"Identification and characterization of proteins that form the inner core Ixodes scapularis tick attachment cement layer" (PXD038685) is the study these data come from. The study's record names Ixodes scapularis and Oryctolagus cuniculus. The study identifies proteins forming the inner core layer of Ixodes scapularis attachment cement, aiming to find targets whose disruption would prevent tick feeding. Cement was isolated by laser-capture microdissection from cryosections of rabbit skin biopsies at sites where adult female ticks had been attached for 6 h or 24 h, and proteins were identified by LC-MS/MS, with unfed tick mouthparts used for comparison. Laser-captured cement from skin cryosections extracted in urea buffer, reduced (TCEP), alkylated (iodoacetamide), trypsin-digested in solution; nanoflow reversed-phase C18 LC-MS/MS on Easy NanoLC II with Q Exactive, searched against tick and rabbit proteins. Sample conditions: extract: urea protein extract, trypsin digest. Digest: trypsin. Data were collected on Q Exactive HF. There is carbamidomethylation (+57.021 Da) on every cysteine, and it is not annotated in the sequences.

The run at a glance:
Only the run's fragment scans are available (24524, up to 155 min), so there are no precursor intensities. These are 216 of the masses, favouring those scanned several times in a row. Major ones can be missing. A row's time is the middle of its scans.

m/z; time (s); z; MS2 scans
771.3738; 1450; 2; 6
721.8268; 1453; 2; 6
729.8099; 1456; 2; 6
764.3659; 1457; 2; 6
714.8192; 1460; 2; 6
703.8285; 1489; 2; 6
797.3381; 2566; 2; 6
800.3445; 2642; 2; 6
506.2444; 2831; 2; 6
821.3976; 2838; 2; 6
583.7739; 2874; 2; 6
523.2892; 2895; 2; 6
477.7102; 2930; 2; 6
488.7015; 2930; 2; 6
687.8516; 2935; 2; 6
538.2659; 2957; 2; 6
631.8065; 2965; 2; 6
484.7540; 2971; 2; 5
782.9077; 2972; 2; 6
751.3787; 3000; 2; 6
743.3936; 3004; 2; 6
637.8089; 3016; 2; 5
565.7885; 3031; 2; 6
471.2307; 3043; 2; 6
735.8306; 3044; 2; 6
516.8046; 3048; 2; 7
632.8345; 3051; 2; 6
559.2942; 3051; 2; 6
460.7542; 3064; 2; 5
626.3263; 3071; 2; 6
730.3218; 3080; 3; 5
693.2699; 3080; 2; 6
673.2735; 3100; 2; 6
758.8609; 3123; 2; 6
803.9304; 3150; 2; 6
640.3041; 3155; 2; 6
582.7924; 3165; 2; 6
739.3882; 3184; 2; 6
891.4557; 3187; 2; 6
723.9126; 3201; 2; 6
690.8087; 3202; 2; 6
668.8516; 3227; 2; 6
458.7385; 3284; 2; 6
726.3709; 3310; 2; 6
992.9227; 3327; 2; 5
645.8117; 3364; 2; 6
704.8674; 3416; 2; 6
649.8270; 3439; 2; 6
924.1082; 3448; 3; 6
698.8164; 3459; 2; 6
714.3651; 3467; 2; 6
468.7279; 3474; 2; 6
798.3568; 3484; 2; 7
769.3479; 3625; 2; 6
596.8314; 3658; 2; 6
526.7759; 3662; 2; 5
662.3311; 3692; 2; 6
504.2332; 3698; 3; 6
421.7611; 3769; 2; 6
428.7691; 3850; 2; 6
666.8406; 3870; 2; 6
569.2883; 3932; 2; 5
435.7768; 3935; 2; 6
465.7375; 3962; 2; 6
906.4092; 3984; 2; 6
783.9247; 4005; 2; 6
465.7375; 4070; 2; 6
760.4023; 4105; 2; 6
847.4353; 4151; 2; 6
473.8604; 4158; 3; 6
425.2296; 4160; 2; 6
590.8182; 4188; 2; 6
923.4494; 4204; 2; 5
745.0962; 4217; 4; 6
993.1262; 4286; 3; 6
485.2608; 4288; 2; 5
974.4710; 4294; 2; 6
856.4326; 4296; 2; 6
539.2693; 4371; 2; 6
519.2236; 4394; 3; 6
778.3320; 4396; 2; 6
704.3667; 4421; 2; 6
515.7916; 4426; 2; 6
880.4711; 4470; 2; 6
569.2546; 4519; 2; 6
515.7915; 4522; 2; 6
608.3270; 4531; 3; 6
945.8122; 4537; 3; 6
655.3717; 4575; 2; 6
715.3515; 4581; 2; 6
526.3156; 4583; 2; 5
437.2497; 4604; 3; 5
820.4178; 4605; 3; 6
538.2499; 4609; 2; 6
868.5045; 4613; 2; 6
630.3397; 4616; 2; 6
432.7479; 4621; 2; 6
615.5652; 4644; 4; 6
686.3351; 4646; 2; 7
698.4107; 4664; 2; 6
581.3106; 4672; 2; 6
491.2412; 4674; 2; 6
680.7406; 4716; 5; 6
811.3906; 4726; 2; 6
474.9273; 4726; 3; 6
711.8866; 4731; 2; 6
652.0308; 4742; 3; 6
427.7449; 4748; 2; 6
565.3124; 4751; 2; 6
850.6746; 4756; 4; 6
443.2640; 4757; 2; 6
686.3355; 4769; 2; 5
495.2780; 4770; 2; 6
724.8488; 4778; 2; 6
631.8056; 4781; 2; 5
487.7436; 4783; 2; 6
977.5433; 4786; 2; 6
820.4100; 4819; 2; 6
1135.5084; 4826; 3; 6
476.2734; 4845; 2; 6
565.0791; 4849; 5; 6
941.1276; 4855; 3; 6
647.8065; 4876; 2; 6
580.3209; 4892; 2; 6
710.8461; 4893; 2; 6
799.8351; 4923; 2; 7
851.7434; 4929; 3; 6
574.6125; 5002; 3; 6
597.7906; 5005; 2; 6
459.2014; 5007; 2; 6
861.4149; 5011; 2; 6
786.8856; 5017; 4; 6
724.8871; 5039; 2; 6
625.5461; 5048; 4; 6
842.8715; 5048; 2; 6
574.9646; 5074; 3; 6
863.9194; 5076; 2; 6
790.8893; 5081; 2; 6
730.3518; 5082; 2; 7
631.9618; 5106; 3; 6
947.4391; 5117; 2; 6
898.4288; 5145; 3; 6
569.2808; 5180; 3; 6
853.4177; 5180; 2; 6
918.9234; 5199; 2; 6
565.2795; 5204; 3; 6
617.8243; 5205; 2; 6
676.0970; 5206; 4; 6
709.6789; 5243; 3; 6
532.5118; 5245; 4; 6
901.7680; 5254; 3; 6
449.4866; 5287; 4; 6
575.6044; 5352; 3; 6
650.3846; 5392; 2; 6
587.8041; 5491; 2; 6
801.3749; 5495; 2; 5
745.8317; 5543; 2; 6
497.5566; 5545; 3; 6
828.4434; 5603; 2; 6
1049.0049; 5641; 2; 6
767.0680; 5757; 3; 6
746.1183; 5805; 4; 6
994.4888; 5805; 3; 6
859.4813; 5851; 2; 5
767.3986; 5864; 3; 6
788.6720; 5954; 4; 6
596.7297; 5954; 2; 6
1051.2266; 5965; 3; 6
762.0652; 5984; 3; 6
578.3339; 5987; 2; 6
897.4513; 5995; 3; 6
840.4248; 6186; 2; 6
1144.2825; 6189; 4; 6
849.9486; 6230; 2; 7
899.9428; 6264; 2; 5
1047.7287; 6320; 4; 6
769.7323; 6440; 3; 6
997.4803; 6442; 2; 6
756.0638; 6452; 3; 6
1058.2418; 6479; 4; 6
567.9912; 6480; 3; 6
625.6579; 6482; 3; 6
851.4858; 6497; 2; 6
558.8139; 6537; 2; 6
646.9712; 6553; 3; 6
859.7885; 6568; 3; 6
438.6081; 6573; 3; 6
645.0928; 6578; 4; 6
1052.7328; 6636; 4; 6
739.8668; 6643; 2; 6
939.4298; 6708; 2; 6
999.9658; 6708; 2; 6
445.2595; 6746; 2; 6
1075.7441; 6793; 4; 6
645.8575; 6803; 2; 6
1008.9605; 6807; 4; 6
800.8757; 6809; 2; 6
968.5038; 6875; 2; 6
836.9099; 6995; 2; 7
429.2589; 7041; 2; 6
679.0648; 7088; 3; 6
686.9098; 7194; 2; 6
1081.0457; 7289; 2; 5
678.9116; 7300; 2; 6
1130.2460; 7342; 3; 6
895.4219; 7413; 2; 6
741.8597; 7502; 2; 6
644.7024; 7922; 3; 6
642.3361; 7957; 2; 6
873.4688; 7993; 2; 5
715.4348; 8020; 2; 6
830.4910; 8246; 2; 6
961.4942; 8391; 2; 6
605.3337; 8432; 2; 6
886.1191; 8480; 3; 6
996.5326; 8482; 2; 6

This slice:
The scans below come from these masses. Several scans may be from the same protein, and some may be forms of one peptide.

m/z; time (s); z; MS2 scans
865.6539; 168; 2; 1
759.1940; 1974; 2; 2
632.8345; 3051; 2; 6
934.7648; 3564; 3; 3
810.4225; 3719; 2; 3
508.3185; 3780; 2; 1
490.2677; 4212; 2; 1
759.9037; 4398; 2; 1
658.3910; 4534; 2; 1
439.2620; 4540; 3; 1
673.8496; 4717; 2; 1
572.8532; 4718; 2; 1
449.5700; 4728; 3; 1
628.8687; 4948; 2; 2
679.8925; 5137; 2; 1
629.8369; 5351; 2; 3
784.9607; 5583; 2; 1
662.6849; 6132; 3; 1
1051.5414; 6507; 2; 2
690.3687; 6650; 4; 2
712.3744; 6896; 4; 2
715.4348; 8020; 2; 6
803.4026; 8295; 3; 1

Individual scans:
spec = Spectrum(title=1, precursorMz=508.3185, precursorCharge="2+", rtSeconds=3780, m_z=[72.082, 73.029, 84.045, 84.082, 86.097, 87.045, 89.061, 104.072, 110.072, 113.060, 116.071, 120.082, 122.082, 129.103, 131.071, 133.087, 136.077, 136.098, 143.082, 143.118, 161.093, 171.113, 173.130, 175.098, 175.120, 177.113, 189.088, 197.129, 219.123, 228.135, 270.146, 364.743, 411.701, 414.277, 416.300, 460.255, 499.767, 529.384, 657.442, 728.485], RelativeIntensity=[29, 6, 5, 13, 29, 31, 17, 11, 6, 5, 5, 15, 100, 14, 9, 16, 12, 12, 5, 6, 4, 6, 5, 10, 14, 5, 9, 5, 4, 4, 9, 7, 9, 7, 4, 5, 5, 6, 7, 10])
Fragment matches: 72.082: Imm-V, 84.045: Imm-Q-NH3, 84.082: Imm-K-NH3, 86.097: Imm-L/I, 161.093: a2, 175.120: y1, 189.088: b2, 270.146: b3-H2O, 364.743: y6^2, 414.277: y7^2, 416.300: y3, 529.384: y4, 657.442: y5, 728.485: y6
Best candidate: STVAQILKR
Estimated probability: 0.99
Lower-ranked matches: none close
Source protein: ATP synthase subunit alpha (8039213, B7QCK2)

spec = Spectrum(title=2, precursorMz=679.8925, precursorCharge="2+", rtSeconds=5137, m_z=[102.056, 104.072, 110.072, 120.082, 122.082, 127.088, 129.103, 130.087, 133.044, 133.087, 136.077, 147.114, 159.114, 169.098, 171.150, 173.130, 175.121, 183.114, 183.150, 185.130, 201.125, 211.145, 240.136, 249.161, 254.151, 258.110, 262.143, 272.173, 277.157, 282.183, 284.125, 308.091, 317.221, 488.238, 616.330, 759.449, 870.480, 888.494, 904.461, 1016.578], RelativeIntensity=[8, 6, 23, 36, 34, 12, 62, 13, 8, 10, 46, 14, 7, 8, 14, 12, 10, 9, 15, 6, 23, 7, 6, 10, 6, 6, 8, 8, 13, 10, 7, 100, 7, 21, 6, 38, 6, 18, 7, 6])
Fragment matches: 102.056: Imm-E, 129.103: y1-H2O, 130.087: y1-NH3, 147.114: y1, 173.130: a2, 183.114: b2-H2O, 201.125: b2, 282.183: b3-H2O, 317.221: y3, 759.449: y7, 870.480: y8-H2O, 888.494: y8
Best candidate: ISVK(+43.01)EPMLTGIK
Estimated probability: 0.40
Lower-ranked matches: none close
Source protein: ATP synthase subunit alpha (8039213, B7QCK2), if the peptide is right

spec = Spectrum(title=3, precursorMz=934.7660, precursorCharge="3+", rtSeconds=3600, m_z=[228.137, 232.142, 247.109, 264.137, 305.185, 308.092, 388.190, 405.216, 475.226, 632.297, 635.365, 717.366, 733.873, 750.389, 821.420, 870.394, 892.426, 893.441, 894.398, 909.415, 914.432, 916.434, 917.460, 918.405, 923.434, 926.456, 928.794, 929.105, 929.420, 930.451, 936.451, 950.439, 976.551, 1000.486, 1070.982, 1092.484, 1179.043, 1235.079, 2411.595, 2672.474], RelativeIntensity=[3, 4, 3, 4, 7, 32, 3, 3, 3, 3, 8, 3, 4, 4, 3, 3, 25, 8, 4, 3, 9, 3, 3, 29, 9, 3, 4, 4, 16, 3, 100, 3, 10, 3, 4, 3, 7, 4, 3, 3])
Fragment matches: nothing assigned
Best candidate: no reliable match

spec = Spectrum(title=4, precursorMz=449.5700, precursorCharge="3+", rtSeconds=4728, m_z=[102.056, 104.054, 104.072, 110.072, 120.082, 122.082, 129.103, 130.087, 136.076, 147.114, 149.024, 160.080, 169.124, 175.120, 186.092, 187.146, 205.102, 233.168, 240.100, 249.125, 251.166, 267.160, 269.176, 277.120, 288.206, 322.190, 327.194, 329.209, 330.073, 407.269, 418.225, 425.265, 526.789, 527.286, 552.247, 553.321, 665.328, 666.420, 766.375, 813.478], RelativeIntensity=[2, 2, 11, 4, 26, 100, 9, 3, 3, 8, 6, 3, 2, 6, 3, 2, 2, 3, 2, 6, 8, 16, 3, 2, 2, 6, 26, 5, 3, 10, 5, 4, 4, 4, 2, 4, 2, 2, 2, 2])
Fragment matches: 102.056: Imm-E, 110.072: Imm-H, 120.082: Imm-F, 175.120: y1, 249.125: a2, 277.120: b2, 288.206: y2, 425.265: y3, 526.789: y8-H2O^2, 527.286: y8-NH3^2, 553.321: y4, 813.478: y6
Best candidate: FEQEFLQHIR
Estimated probability: 0.99
Lower-ranked matches: none close
Source protein: a variant or close relative of ATP synthase subunit alpha (8039213, B7QCK2)

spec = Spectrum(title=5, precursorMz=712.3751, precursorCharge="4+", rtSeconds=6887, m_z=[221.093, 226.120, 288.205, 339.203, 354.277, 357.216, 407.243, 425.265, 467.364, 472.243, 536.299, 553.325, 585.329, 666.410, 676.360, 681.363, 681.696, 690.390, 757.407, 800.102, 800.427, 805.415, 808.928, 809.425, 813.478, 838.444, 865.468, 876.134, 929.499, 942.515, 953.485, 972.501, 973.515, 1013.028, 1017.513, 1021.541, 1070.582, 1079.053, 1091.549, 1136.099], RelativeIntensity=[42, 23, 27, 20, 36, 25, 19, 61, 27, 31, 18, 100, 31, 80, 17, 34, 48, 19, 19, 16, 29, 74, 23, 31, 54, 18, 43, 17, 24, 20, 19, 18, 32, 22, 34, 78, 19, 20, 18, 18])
Against scan 4, this peptide measures about 1499.78 Da heavier. Recurring here: scan 4's y2, y3, y4 and y6.
Fragment matches: 221.093: b2, 288.205: y2, 357.216: int. LDK, 407.243: y6^2, 425.265: y3, 472.243: int. DKLD, 536.299: y4-NH3, 553.325: y4, 666.410: y5, 681.363: y16^3, 681.696: y16^3 13C, 690.390: b6, 757.407: y18^3, 800.102: y19^3, 805.415: b7, 808.928: y12^2, 809.425: y12^2 13C, 813.478: y6, 838.444: y20^3, 865.468: y13^2, 876.134: y21^3, 929.499: y14^2, 942.515: y7, 1013.028: y16-NH3^2, 1017.513: b17^2, 1021.541: y16^2, 1070.582: y8, 1079.053: y17^2
Best candidate: GYLDKLDPSQINRFEQEFLQHIR
Estimated probability: 0.99
Lower-ranked matches: none close
Source protein: a variant or close relative of ATP synthase subunit alpha (8039213, B7QCK2)

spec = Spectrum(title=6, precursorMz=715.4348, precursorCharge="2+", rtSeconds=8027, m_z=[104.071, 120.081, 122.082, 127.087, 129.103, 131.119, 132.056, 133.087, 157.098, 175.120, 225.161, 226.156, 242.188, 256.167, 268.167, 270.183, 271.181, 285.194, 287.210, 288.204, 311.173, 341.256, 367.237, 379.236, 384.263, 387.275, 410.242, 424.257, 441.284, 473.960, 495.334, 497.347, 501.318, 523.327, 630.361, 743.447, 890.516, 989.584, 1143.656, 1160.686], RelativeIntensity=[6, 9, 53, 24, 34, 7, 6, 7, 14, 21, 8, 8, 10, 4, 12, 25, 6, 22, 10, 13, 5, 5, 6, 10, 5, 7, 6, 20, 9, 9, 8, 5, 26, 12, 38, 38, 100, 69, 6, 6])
Fragment matches: 120.081: Imm-F, 129.103: a2, 157.098: b2, 175.120: y1, 242.188: a3, 270.183: b3, 271.181: y2-NH3, 288.204: y2, 384.263: y3-NH3, 1143.656: y10-NH3, 1160.686: y10
Best candidate: VGIVVFGNDKLIR
Estimated probability: 0.55
Lower-ranked matches: none close
Source protein: ATP synthase subunit alpha (8039213, B7QCK2), if the peptide is right

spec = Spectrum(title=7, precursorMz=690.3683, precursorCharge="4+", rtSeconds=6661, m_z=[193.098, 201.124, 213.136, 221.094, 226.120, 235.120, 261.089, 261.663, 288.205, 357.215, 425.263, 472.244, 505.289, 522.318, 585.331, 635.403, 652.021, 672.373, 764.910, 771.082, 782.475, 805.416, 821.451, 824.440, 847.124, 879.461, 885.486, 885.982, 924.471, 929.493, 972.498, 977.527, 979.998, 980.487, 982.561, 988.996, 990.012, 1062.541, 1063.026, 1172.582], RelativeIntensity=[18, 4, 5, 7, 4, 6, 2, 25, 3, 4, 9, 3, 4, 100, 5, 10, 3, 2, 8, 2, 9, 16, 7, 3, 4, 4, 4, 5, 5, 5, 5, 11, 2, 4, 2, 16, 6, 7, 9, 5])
Fragment matches: 193.098: a2, 213.136: y3^2, 221.094: b2, 235.120: int. PH, 261.663: y4^2, 288.205: y2, 357.215: int. LDK, 425.263: y3, 472.244: int. DKLD, 505.289: y4-NH3, 522.318: y4, 635.403: y5, 652.021: y16^3, 672.373: b6-H2O, 764.910: y12^2, 782.475: y6, 805.416: b7, 821.451: y13^2, 824.440: b14^2, 885.486: y14^2, 885.982: y14^2 13C, 924.471: b16^2, 977.527: y16^2, 979.998: b17-H2O^2, 980.487: b17-NH3^2, 982.561: y8, 988.996: b17^2, 1062.541: b18^2
Best candidate: GYLDKLDPSQINRFEAEFLPHIR
Estimated probability: 0.99
Lower-ranked matches: none close
Source protein: ATP synthase subunit alpha (8039213, B7QCK2)

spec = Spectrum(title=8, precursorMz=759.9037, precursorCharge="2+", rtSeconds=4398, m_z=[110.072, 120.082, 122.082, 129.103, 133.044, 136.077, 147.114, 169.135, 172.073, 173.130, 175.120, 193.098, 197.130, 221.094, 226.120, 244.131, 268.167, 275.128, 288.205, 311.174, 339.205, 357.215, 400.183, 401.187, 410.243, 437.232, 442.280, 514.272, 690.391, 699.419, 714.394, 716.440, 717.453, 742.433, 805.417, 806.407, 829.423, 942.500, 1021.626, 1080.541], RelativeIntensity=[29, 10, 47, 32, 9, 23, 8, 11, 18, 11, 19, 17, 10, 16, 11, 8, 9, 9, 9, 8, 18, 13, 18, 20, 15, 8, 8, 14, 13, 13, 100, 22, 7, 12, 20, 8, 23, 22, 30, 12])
Compared with scan 5, this peptide measures about 1327.68 Da lighter. Recurring here: scan 5's b2, b6 and b7.
Fragment matches: 136.077: Imm-Y, 175.120: y1, 193.098: a2, 221.094: b2, 357.215: int. LDK, 690.391: b6, 714.394: y6, 805.417: b7, 829.423: y7, 942.500: y8
Best candidate: GYLDKLDPSQINR
Estimated probability: 0.90
Lower-ranked matches: none close
Source protein: ATP synthase subunit alpha (8039213, B7QCK2)

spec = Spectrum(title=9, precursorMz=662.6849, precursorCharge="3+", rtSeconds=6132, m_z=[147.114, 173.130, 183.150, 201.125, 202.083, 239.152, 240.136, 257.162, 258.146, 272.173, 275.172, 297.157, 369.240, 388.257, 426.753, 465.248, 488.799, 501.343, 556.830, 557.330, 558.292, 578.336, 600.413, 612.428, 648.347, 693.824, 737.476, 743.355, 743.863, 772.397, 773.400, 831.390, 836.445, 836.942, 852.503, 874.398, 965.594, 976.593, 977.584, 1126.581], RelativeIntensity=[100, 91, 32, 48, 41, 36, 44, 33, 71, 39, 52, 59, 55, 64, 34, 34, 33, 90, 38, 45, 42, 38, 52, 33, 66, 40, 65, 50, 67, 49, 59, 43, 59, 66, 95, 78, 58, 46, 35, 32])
Fragment matches: 147.114: y1, 240.136: y4^2, 297.157: y5^2
Best candidate: IVSTTSLESM(+15.99)KSLNKGM(+15.99)K
Estimated probability: 0.50
Lower-ranked matches: none close
Source protein: Sulfotransferase, putative (IscW_ISCW003098, B7PD99), if the peptide is right

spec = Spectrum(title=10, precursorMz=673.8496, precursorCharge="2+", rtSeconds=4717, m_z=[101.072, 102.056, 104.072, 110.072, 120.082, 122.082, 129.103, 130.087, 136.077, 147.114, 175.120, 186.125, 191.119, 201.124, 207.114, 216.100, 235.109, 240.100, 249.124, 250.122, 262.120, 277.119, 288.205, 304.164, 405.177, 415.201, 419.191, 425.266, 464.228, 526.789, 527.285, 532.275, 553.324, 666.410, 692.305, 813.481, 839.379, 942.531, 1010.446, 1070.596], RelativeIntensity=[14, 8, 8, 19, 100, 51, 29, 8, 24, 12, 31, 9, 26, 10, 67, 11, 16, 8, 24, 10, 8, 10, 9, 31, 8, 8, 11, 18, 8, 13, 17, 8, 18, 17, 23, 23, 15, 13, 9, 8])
The same neutral mass as scan 4, at another charge and at about the same time. The peaks in common include scan 4's b2, y1, y2, y3, y4 and y6.
Fragment matches: 101.072: Imm-Q, 102.056: Imm-E, 110.072: Imm-H, 120.082: Imm-F, 175.120: y1, 249.124: a2, 277.119: b2, 288.205: y2, 405.177: b3, 425.266: y3, 526.789: y8-H2O^2, 527.285: y8-NH3^2, 553.324: y4, 666.410: y5, 813.481: y6, 942.531: y7
Best candidate: FEQEFLQHIR
Estimated probability: 0.99
Lower-ranked matches: none close
Source protein: a variant or close relative of ATP synthase subunit alpha (8039213, B7QCK2)
Apparently also in the isolation window: SFTGNFCIDER, charge 2, m/z 673.30; its peaks: 235.109: b2, 304.164: y2, 419.191: y3, 532.275: y4, 692.305: y5, 839.379: y6, 1010.446: y8

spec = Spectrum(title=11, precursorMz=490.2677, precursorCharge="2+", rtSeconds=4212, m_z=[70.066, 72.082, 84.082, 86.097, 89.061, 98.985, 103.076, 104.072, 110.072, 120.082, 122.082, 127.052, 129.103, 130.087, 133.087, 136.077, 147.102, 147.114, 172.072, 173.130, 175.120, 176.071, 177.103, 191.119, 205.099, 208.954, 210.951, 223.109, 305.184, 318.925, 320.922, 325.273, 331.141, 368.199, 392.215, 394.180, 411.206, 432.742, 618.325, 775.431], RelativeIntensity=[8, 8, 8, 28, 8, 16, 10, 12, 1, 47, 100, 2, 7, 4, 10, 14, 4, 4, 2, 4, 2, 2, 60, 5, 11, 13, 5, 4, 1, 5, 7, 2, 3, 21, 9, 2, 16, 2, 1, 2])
Fragment matches: 72.082: Imm-V, 84.082: Imm-K-NH3, 86.097: Imm-L/I, 120.082: Imm-F, 129.103: y1-H2O, 130.087: y1-NH3, 147.114: y1, 177.103: a2, 205.099: b2, 305.184: y3, 392.215: y4, 775.431: y8
Best candidate: GFGNLVSSAK
Estimated probability: 0.90
Lower-ranked matches: none close
Source protein: ATP synthase subunit (8030653, B7PSD2)

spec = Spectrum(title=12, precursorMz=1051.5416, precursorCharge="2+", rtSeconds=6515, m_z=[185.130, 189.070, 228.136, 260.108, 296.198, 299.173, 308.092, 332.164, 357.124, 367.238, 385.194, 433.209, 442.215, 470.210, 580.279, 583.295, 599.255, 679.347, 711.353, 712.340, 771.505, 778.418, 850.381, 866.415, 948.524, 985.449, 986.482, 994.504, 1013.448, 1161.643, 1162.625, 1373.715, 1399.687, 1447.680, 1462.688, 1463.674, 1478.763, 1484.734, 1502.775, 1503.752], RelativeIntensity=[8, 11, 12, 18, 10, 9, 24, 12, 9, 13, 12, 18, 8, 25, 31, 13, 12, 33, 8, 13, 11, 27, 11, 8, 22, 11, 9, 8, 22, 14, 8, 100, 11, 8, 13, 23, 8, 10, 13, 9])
Fragment matches: 185.130: int. AL, 189.070: b2, 228.136: int. LN, 260.108: b3, 299.173: int. ALN, 433.209: y4, 470.210: b5-NH3, 580.279: y5, 583.295: b6-NH3, 679.347: y6, 711.353: b7-H2O, 712.340: b7-NH3, 778.418: y7, 948.524: y9, 1161.643: y11, 1373.715: y13, 1502.775: y14
Best candidate: GMALNLEPDNVGIVVFGNDK
Estimated probability: 0.99
Lower-ranked matches: none close
Source protein: ATP synthase subunit alpha (8039213, B7QCK2)

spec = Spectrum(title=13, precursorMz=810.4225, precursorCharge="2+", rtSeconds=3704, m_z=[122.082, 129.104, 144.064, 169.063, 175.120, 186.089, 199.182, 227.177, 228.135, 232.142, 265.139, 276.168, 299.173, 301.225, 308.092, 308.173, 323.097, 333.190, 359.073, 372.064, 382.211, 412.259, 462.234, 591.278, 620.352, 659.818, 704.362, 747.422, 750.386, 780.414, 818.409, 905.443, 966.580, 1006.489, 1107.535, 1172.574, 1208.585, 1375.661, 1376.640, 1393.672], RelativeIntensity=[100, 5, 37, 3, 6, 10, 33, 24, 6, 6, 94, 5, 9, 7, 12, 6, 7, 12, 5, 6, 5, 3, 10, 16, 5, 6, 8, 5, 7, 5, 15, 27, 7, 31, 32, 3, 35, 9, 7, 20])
Fragment matches: 175.120: y1, 186.089: int. GQ, 199.182: a2, 227.177: b2, 228.135: int. NL, 232.142: y2, 299.173: int. LGQ, 333.190: y3, 412.259: b4, 462.234: y4, 591.278: y5, 659.818: y12-H2O^2, 704.362: y6, 818.409: y7, 905.443: y8, 1006.489: y9, 1107.535: y10, 1208.585: y11, 1375.661: y13-H2O, 1376.640: y13-NH3, 1393.672: y13
Best candidate: ILGQTTTSNLEETGR
Estimated probability: 0.99
Lower-ranked matches: none close
Source protein: ATP synthase subunit alpha (8039213, B7QCK2)

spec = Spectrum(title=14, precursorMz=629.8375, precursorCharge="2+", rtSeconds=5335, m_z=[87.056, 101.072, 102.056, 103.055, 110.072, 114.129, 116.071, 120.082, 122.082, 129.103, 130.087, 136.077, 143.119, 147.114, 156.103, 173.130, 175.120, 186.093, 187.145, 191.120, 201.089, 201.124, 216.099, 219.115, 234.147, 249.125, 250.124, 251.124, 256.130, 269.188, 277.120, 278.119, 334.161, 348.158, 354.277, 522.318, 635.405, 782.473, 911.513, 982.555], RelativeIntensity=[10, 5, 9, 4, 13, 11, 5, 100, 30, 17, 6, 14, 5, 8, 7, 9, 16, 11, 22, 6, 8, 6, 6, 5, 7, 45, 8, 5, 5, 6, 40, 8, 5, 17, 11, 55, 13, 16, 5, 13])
Against scan 7, the neutral mass is about 1499.78 Da lighter. The peaks in common include scan 7's y4, y5, y6 and y8.
Fragment matches: 102.056: Imm-E, 110.072: Imm-H, 120.082: Imm-F, 175.120: y1, 201.089: int. EA, 249.125: a2, 277.120: b2, 348.158: b3, 522.318: y4, 635.405: y5, 782.473: y6, 911.513: y7, 982.555: y8
Best candidate: FEAEFLPHIR
Estimated probability: 0.99
Lower-ranked matches: none close
Source protein: ATP synthase subunit alpha (8039213, B7QCK2)

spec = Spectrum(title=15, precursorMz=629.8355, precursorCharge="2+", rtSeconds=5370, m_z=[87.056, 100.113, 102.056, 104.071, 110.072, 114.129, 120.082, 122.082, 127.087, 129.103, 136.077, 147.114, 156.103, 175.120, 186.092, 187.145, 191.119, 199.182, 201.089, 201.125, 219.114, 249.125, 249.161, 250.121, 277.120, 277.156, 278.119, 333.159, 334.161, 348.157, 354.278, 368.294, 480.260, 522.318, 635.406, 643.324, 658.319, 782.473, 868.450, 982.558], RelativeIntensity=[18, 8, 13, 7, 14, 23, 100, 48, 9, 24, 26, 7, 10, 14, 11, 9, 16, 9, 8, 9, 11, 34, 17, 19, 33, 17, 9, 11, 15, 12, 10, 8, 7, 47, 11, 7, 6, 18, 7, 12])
Same precursor as scan 14. The peaks in common include scan 14's b2, b3, y1, y4, y5, y6 and y8.
Fragment matches: 102.056: Imm-E, 110.072: Imm-H, 120.082: Imm-F, 175.120: y1, 201.089: int. EA, 249.125: a2, 277.120: b2, 348.157: b3, 522.318: y4, 635.406: y5, 782.473: y6, 982.558: y8
Best candidate: FEAEFLPHIR
Estimated probability: 0.99
Lower-ranked matches: none close
Source protein: ATP synthase subunit alpha (8039213, B7QCK2)

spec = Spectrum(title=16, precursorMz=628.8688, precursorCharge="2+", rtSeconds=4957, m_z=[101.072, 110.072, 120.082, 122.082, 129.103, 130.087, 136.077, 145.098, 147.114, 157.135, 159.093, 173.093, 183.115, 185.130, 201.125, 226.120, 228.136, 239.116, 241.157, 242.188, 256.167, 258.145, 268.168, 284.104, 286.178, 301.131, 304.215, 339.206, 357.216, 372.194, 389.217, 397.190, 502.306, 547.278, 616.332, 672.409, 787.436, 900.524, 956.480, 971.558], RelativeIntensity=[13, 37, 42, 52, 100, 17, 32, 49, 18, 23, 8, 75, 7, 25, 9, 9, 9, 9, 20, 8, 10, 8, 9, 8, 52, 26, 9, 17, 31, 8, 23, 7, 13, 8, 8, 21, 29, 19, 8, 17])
Fragment matches: 101.072: Imm-Q, 129.103: y1-H2O, 130.087: y1-NH3, 145.098: a2, 147.114: y1, 157.135: int. AI-CO, 173.093: b2, 185.130: int. AI, 228.136: int. IN, 256.167: int. AIA, 258.145: y2-NH3, 268.168: b3-H2O, 286.178: b3, 339.206: b4-H2O, 357.216: b4, 372.194: y3-NH3, 389.217: y3, 502.306: y4, 672.409: y6, 787.436: y7, 900.524: y8, 971.558: y9
Best candidate: TAIAIDGIINQK
Estimated probability: 0.99
Lower-ranked matches: none close
Source protein: a variant or close relative of ATP synthase subunit alpha (8039213, B7QCK2)

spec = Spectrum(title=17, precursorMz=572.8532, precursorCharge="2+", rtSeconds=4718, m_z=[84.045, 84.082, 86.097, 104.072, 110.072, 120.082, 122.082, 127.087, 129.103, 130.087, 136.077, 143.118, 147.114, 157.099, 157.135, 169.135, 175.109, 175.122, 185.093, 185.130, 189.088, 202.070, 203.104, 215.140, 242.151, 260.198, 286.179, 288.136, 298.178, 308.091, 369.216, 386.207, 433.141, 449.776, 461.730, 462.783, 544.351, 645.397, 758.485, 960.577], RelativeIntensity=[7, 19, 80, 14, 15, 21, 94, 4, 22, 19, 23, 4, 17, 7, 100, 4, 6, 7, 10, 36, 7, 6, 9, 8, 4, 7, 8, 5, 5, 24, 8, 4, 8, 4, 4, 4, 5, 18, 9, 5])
Fragment matches: 84.082: Imm-K-NH3, 86.097: Imm-L/I, 129.103: y1-H2O, 130.087: y1-NH3, 147.114: y1, 157.135: a2, 175.109: int. TT-CO, 185.093: int. TT-H2O, 185.130: b2, 203.104: int. TT, 215.140: int. IT, 260.198: y2, 286.179: b3, 369.216: b4-H2O, 386.207: int. TNAV, 544.351: y5, 645.397: y6, 758.485: y7, 960.577: y9
Best candidate: AITTLTNAVIK
Estimated probability: 0.99
Lower-ranked matches: none close
Source protein: ATP synthase subunit (8030653, B7PSD2)

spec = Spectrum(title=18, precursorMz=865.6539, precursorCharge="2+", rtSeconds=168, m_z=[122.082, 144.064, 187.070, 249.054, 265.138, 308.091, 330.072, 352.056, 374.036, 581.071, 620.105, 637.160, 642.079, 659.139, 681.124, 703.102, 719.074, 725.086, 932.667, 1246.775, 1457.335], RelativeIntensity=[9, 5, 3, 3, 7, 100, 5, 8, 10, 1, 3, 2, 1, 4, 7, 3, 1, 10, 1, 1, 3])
Fragment matches: nothing assigned
Best candidate: no peptide assigned

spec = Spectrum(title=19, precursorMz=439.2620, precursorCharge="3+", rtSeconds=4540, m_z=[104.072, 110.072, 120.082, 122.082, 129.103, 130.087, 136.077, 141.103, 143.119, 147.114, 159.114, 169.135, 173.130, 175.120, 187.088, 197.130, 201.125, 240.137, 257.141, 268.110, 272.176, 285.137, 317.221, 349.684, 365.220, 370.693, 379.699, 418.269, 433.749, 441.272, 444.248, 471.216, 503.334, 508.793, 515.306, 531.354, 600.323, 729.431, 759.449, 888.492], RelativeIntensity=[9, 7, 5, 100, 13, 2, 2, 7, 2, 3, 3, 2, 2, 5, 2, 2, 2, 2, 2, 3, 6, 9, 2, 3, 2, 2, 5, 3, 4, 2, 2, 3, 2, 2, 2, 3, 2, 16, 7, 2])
Fragment matches: 129.103: y1-H2O, 130.087: y1-NH3, 147.114: y1, 159.114: y3^2, 173.130: a2, 201.125: b2, 317.221: y3, 418.269: y4, 508.793: y9^2, 531.354: y5, 759.449: y7, 888.492: y8
Best candidate: ISVKEPMLTGIK
Estimated probability: 0.90
Lower-ranked matches: none close
Source protein: ATP synthase subunit alpha (8039213, B7QCK2)

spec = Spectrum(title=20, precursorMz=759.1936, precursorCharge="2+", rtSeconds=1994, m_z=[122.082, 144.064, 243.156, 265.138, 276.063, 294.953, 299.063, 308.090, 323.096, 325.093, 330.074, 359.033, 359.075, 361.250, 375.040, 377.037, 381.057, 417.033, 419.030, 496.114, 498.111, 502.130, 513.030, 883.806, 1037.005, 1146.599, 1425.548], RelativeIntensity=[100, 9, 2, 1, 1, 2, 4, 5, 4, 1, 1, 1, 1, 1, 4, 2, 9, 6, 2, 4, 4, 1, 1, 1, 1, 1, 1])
Fragment matches: nothing assigned
Best candidate: unknown

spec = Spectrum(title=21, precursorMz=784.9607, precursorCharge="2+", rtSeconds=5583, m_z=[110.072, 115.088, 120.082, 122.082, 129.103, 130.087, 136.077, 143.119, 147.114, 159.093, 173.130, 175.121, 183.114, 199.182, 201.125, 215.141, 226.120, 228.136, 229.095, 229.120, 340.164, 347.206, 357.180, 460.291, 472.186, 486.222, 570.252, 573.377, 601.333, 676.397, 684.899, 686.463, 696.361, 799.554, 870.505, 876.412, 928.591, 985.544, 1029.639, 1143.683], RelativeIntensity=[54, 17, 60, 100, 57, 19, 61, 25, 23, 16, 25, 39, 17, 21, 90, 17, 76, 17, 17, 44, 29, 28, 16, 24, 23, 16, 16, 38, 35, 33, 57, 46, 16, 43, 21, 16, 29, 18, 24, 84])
Fragment matches: 173.130: a2, 175.121: y1, 183.114: b2-H2O, 201.125: b2, 340.164: int. PQN, 347.206: y3, 460.291: y4, 573.377: y5, 676.397: y12-NH3^2, 684.899: y12^2, 686.463: y6, 799.554: y7, 928.591: y8, 1029.639: y9, 1143.683: y10
Best candidate: VTPQNTEIIILATR
Estimated probability: 0.99
Lower-ranked matches: none close
Source protein: Putative 40s ribosomal protein s3 (A0A4D5RY79)

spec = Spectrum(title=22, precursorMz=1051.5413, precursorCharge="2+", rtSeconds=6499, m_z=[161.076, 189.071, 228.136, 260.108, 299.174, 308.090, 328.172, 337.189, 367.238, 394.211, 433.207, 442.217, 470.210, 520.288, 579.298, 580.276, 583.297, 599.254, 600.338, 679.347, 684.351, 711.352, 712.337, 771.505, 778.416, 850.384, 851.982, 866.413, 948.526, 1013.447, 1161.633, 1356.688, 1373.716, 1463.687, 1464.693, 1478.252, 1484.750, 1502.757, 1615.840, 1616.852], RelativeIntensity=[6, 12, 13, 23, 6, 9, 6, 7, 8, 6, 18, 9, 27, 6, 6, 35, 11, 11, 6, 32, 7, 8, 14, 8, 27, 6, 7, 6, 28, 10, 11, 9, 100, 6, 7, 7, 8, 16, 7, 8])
The same precursor as scan 12 and at about the same time. Recurring here: that scan's y4, y5, y6, y7, y9, y11, y13 and y14.
Fragment matches: 161.076: a2, 189.071: b2, 228.136: int. LN, 260.108: b3, 299.174: int. ALN, 433.207: y4, 470.210: b5-NH3, 580.276: y5, 583.297: b6-NH3, 679.347: y6, 711.352: b7-H2O, 712.337: b7-NH3, 778.416: y7, 948.526: y9, 1161.633: y11, 1356.688: y13-NH3, 1373.716: y13, 1484.750: y14-H2O, 1502.757: y14, 1615.840: y15, 1616.852: y15 13C
Best candidate: GMALNLEPDNVGIVVFGNDK
Estimated probability: 0.99
Lower-ranked matches: none close
Source protein: ATP synthase subunit alpha (8039213, B7QCK2)

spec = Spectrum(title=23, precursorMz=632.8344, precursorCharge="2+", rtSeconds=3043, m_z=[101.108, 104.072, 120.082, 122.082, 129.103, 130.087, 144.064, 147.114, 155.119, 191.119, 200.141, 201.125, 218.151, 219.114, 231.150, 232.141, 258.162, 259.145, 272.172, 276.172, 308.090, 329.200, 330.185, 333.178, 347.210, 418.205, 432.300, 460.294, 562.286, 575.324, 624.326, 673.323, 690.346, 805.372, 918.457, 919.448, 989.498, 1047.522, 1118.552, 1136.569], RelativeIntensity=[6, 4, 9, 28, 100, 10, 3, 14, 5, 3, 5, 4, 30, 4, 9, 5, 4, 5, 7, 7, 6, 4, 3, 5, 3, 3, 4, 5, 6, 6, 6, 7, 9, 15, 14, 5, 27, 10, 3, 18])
Fragment matches: 101.108: a1, 120.082: Imm-F, 129.103: y1-H2O, 130.087: y1-NH3, 147.114: y1, 191.119: int. FA-CO, 200.141: y2-H2O, 201.125: y2-NH3, 218.151: y2, 219.114: int. FA, 258.162: b2-H2O, 259.145: b2-NH3, 276.172: b2, 329.200: b3-H2O, 330.185: b3-NH3, 333.178: y3, 347.210: b3, 432.300: a4, 460.294: b4, 562.286: y5, 575.324: b5, 624.326: prec-NH3^2, 673.323: y6-NH3, 690.346: y6, 805.372: y7, 918.457: y8, 989.498: y9, 1047.522: b9, 1118.552: b10, 1136.569: y10
Best candidate: KFALDQTQDAK
Estimated probability: 0.75
Lower-ranked matches: none close

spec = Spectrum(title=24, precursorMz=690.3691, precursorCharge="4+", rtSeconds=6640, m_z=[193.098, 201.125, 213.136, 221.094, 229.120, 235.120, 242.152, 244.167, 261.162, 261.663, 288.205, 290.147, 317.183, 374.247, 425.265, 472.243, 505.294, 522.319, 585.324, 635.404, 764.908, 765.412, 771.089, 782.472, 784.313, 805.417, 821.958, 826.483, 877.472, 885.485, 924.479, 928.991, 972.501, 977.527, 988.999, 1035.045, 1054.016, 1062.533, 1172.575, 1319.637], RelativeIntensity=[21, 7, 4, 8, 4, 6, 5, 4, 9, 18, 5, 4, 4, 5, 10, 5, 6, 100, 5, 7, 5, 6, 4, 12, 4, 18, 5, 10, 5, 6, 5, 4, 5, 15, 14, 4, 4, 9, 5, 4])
The same precursor as scan 7 and at about the same time. Recurring here: that scan's y3^2, y4, y4^2, y5, y6, y12^2, y14^2 and y16^2.
Fragment matches: 193.098: a2, 201.125: int. LD-CO, 213.136: y3^2, 221.094: b2, 229.120: int. LD, 235.120: int. PH, 242.152: int. QI, 261.162: int. FL, 261.663: y4^2, 288.205: y2, 425.265: y3, 472.243: int. DKLD, 505.294: y4-NH3, 522.319: y4, 635.404: y5, 764.908: y12^2, 765.412: y12^2 13C, 782.472: y6, 805.417: b7, 885.485: y14^2, 924.479: b16^2, 928.991: y15^2, 977.527: y16^2, 988.999: b17^2, 1035.045: y17^2, 1054.016: b18-NH3^2, 1062.533: b18^2
Best candidate: GYLDKLDPSQINRFEAEFLPHIR
Estimated probability: 0.99
Lower-ranked matches: none close
Source protein: ATP synthase subunit alpha (8039213, B7QCK2)

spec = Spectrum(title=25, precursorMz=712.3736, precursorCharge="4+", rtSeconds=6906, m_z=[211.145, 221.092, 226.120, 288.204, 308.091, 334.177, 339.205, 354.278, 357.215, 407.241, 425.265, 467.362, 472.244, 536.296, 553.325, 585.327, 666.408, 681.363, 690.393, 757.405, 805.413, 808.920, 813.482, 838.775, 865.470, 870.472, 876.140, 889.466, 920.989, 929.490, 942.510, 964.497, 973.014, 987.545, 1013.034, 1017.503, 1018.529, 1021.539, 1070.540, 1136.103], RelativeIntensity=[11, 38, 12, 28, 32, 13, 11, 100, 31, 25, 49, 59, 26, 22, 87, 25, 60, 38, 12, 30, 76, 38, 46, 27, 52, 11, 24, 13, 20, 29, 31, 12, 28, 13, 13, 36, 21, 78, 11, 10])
Same precursor as scan 5 and at about the same time. Shared peaks include that scan's y7, y12^2, y13^2, y14^2, y16^2, y16^3, y18^3 and y21^3.
Fragment matches: 221.092: b2, 288.204: y2, 334.177: b3, 357.215: int. LDK, 407.241: y6^2, 425.265: y3, 472.244: int. DKLD, 536.296: y4-NH3, 553.325: y4, 666.408: y5, 681.363: y16^3, 690.393: b6, 757.405: y18^3, 805.413: b7, 808.920: y12^2, 813.482: y6, 865.470: y13^2, 876.140: y21^3, 920.989: y14-NH3^2, 929.490: y14^2, 942.510: y7, 964.497: y15-NH3^2, 973.014: y15^2, 1013.034: y16-NH3^2, 1017.503: b17^2, 1021.539: y16^2, 1070.540: y17-NH3^2
Best candidate: GYLDKLDPSQINRFEQEFLQHIR
Estimated probability: 0.99
Lower-ranked matches: none close
Source protein: a variant or close relative of ATP synthase subunit alpha (8039213, B7QCK2)

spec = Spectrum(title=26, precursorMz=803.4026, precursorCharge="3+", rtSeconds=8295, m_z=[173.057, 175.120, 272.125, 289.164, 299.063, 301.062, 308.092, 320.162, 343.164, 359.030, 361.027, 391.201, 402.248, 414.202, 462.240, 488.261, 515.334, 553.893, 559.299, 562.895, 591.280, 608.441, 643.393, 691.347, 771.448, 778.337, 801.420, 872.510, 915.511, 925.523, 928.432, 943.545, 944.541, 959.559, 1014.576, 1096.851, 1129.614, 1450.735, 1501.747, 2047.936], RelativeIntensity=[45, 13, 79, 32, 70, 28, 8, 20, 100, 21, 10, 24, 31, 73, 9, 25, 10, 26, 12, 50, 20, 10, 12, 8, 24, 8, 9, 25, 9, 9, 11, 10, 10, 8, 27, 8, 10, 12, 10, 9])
Fragment matches: 173.057: b1, 175.120: y1, 272.125: b2, 289.164: y2, 343.164: b3, 402.248: y3, 414.202: b4, 515.334: y4, 643.393: y5, 771.448: y6, 872.510: y7, 925.523: y8-H2O, 943.545: y8, 944.541: y8 13C, 1014.576: y9, 1129.614: y10
Best candidate: (+43.01)-EVAAFAQFGSDLDAATQQLLNR
Estimated probability: 0.90
Lower-ranked matches: none close
Source protein: ATP synthase subunit alpha (8039213, B7QCK2)

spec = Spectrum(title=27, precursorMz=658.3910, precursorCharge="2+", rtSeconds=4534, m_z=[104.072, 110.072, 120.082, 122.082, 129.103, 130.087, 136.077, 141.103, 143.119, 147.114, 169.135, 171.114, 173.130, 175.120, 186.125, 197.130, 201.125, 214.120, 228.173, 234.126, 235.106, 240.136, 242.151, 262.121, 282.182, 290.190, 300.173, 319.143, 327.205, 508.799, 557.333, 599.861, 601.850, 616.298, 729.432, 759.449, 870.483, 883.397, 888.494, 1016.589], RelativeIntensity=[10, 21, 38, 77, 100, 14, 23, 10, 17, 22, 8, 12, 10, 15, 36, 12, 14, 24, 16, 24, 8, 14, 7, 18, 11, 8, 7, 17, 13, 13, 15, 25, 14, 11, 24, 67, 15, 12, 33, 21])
The same neutral mass as scan 19, in a different charge state and at about the same time. Shared peaks include that scan's b2, y1, y7, y8 and y9^2.
Fragment matches: 129.103: y1-H2O, 130.087: y1-NH3, 147.114: y1, 173.130: a2, 201.125: b2, 282.182: b3-H2O, 508.799: y9^2, 557.333: b5, 601.850: y11^2, 759.449: y7, 870.483: y8-H2O, 888.494: y8, 1016.589: y9
Best candidate: ISVKEPMLTGIK
Estimated probability: 0.99
Lower-ranked matches: none close
Source protein: ATP synthase subunit alpha (8039213, B7QCK2)

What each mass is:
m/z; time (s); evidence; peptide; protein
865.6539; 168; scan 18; unlabelled; -
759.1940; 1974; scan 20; unlabelled; -
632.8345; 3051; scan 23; KFALDQTQDAK (uncertain); -
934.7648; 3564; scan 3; unlabelled; -
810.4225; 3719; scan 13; ILGQTTTSNLEETGR; ATP synthase subunit alpha (B7QCK2)
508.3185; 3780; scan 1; STVAQILKR; ATP synthase subunit alpha (B7QCK2)
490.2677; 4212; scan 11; GFGNLVSSAK; ATP synthase subunit (B7PSD2)
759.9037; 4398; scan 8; GYLDKLDPSQINR; ATP synthase subunit alpha (B7QCK2)
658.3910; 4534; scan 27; ISVKEPMLTGIK; ATP synthase subunit alpha (B7QCK2)
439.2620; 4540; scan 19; ISVKEPMLTGIK; ATP synthase subunit alpha (B7QCK2)
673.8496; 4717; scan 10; FEQEFLQHIR; a variant or close relative of ATP synthase subunit alpha (B7QCK2)
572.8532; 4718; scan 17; AITTLTNAVIK; ATP synthase subunit (B7PSD2)
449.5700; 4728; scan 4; FEQEFLQHIR; a variant or close relative of ATP synthase subunit alpha (B7QCK2)
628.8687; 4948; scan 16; TAIAIDGIINQK; a variant or close relative of ATP synthase subunit alpha (B7QCK2)
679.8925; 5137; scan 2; ISVK(+43.01)EPMLTGIK (only a guess); ATP synthase subunit alpha (B7QCK2), if the peptide is right
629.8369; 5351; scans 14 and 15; FEAEFLPHIR; ATP synthase subunit alpha (B7QCK2)
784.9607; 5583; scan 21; VTPQNTEIIILATR; Putative 40s ribosomal protein s3 (A0A4D5RY79)
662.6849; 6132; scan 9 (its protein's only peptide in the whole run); IVSTTSLESM(+15.99)KSLNKGM(+15.99)K (uncertain); Sulfotransferase, putative (B7PD99), if the peptide is right (rests on one peptide)
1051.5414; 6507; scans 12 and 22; GMALNLEPDNVGIVVFGNDK; ATP synthase subunit alpha (B7QCK2)
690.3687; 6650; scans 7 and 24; GYLDKLDPSQINRFEAEFLPHIR; ATP synthase subunit alpha (B7QCK2)
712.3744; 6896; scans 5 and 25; GYLDKLDPSQINRFEQEFLQHIR; a variant or close relative of ATP synthase subunit alpha (B7QCK2)
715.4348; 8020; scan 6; VGIVVFGNDKLIR (uncertain); ATP synthase subunit alpha (B7QCK2), if the peptide is right
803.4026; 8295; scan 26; (+43.01)-EVAAFAQFGSDLDAATQQLLNR; ATP synthase subunit alpha (B7QCK2)

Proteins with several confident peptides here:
- Scans 1, 4, 5, 7, 8, 10, 12, 13, 14, 15, 16, 19, 22, 24, 25, 26 and 27: 11 peptides of ATP synthase subunit alpha (8039213, B7QCK2) or of its close relatives. Scans 2 and 6 may belong here too.
- Scans 11 and 17: 2 peptides of ATP synthase subunit (8030653, B7PSD2). These scans cover residues 30-40 and 71-80 of its 122 residues.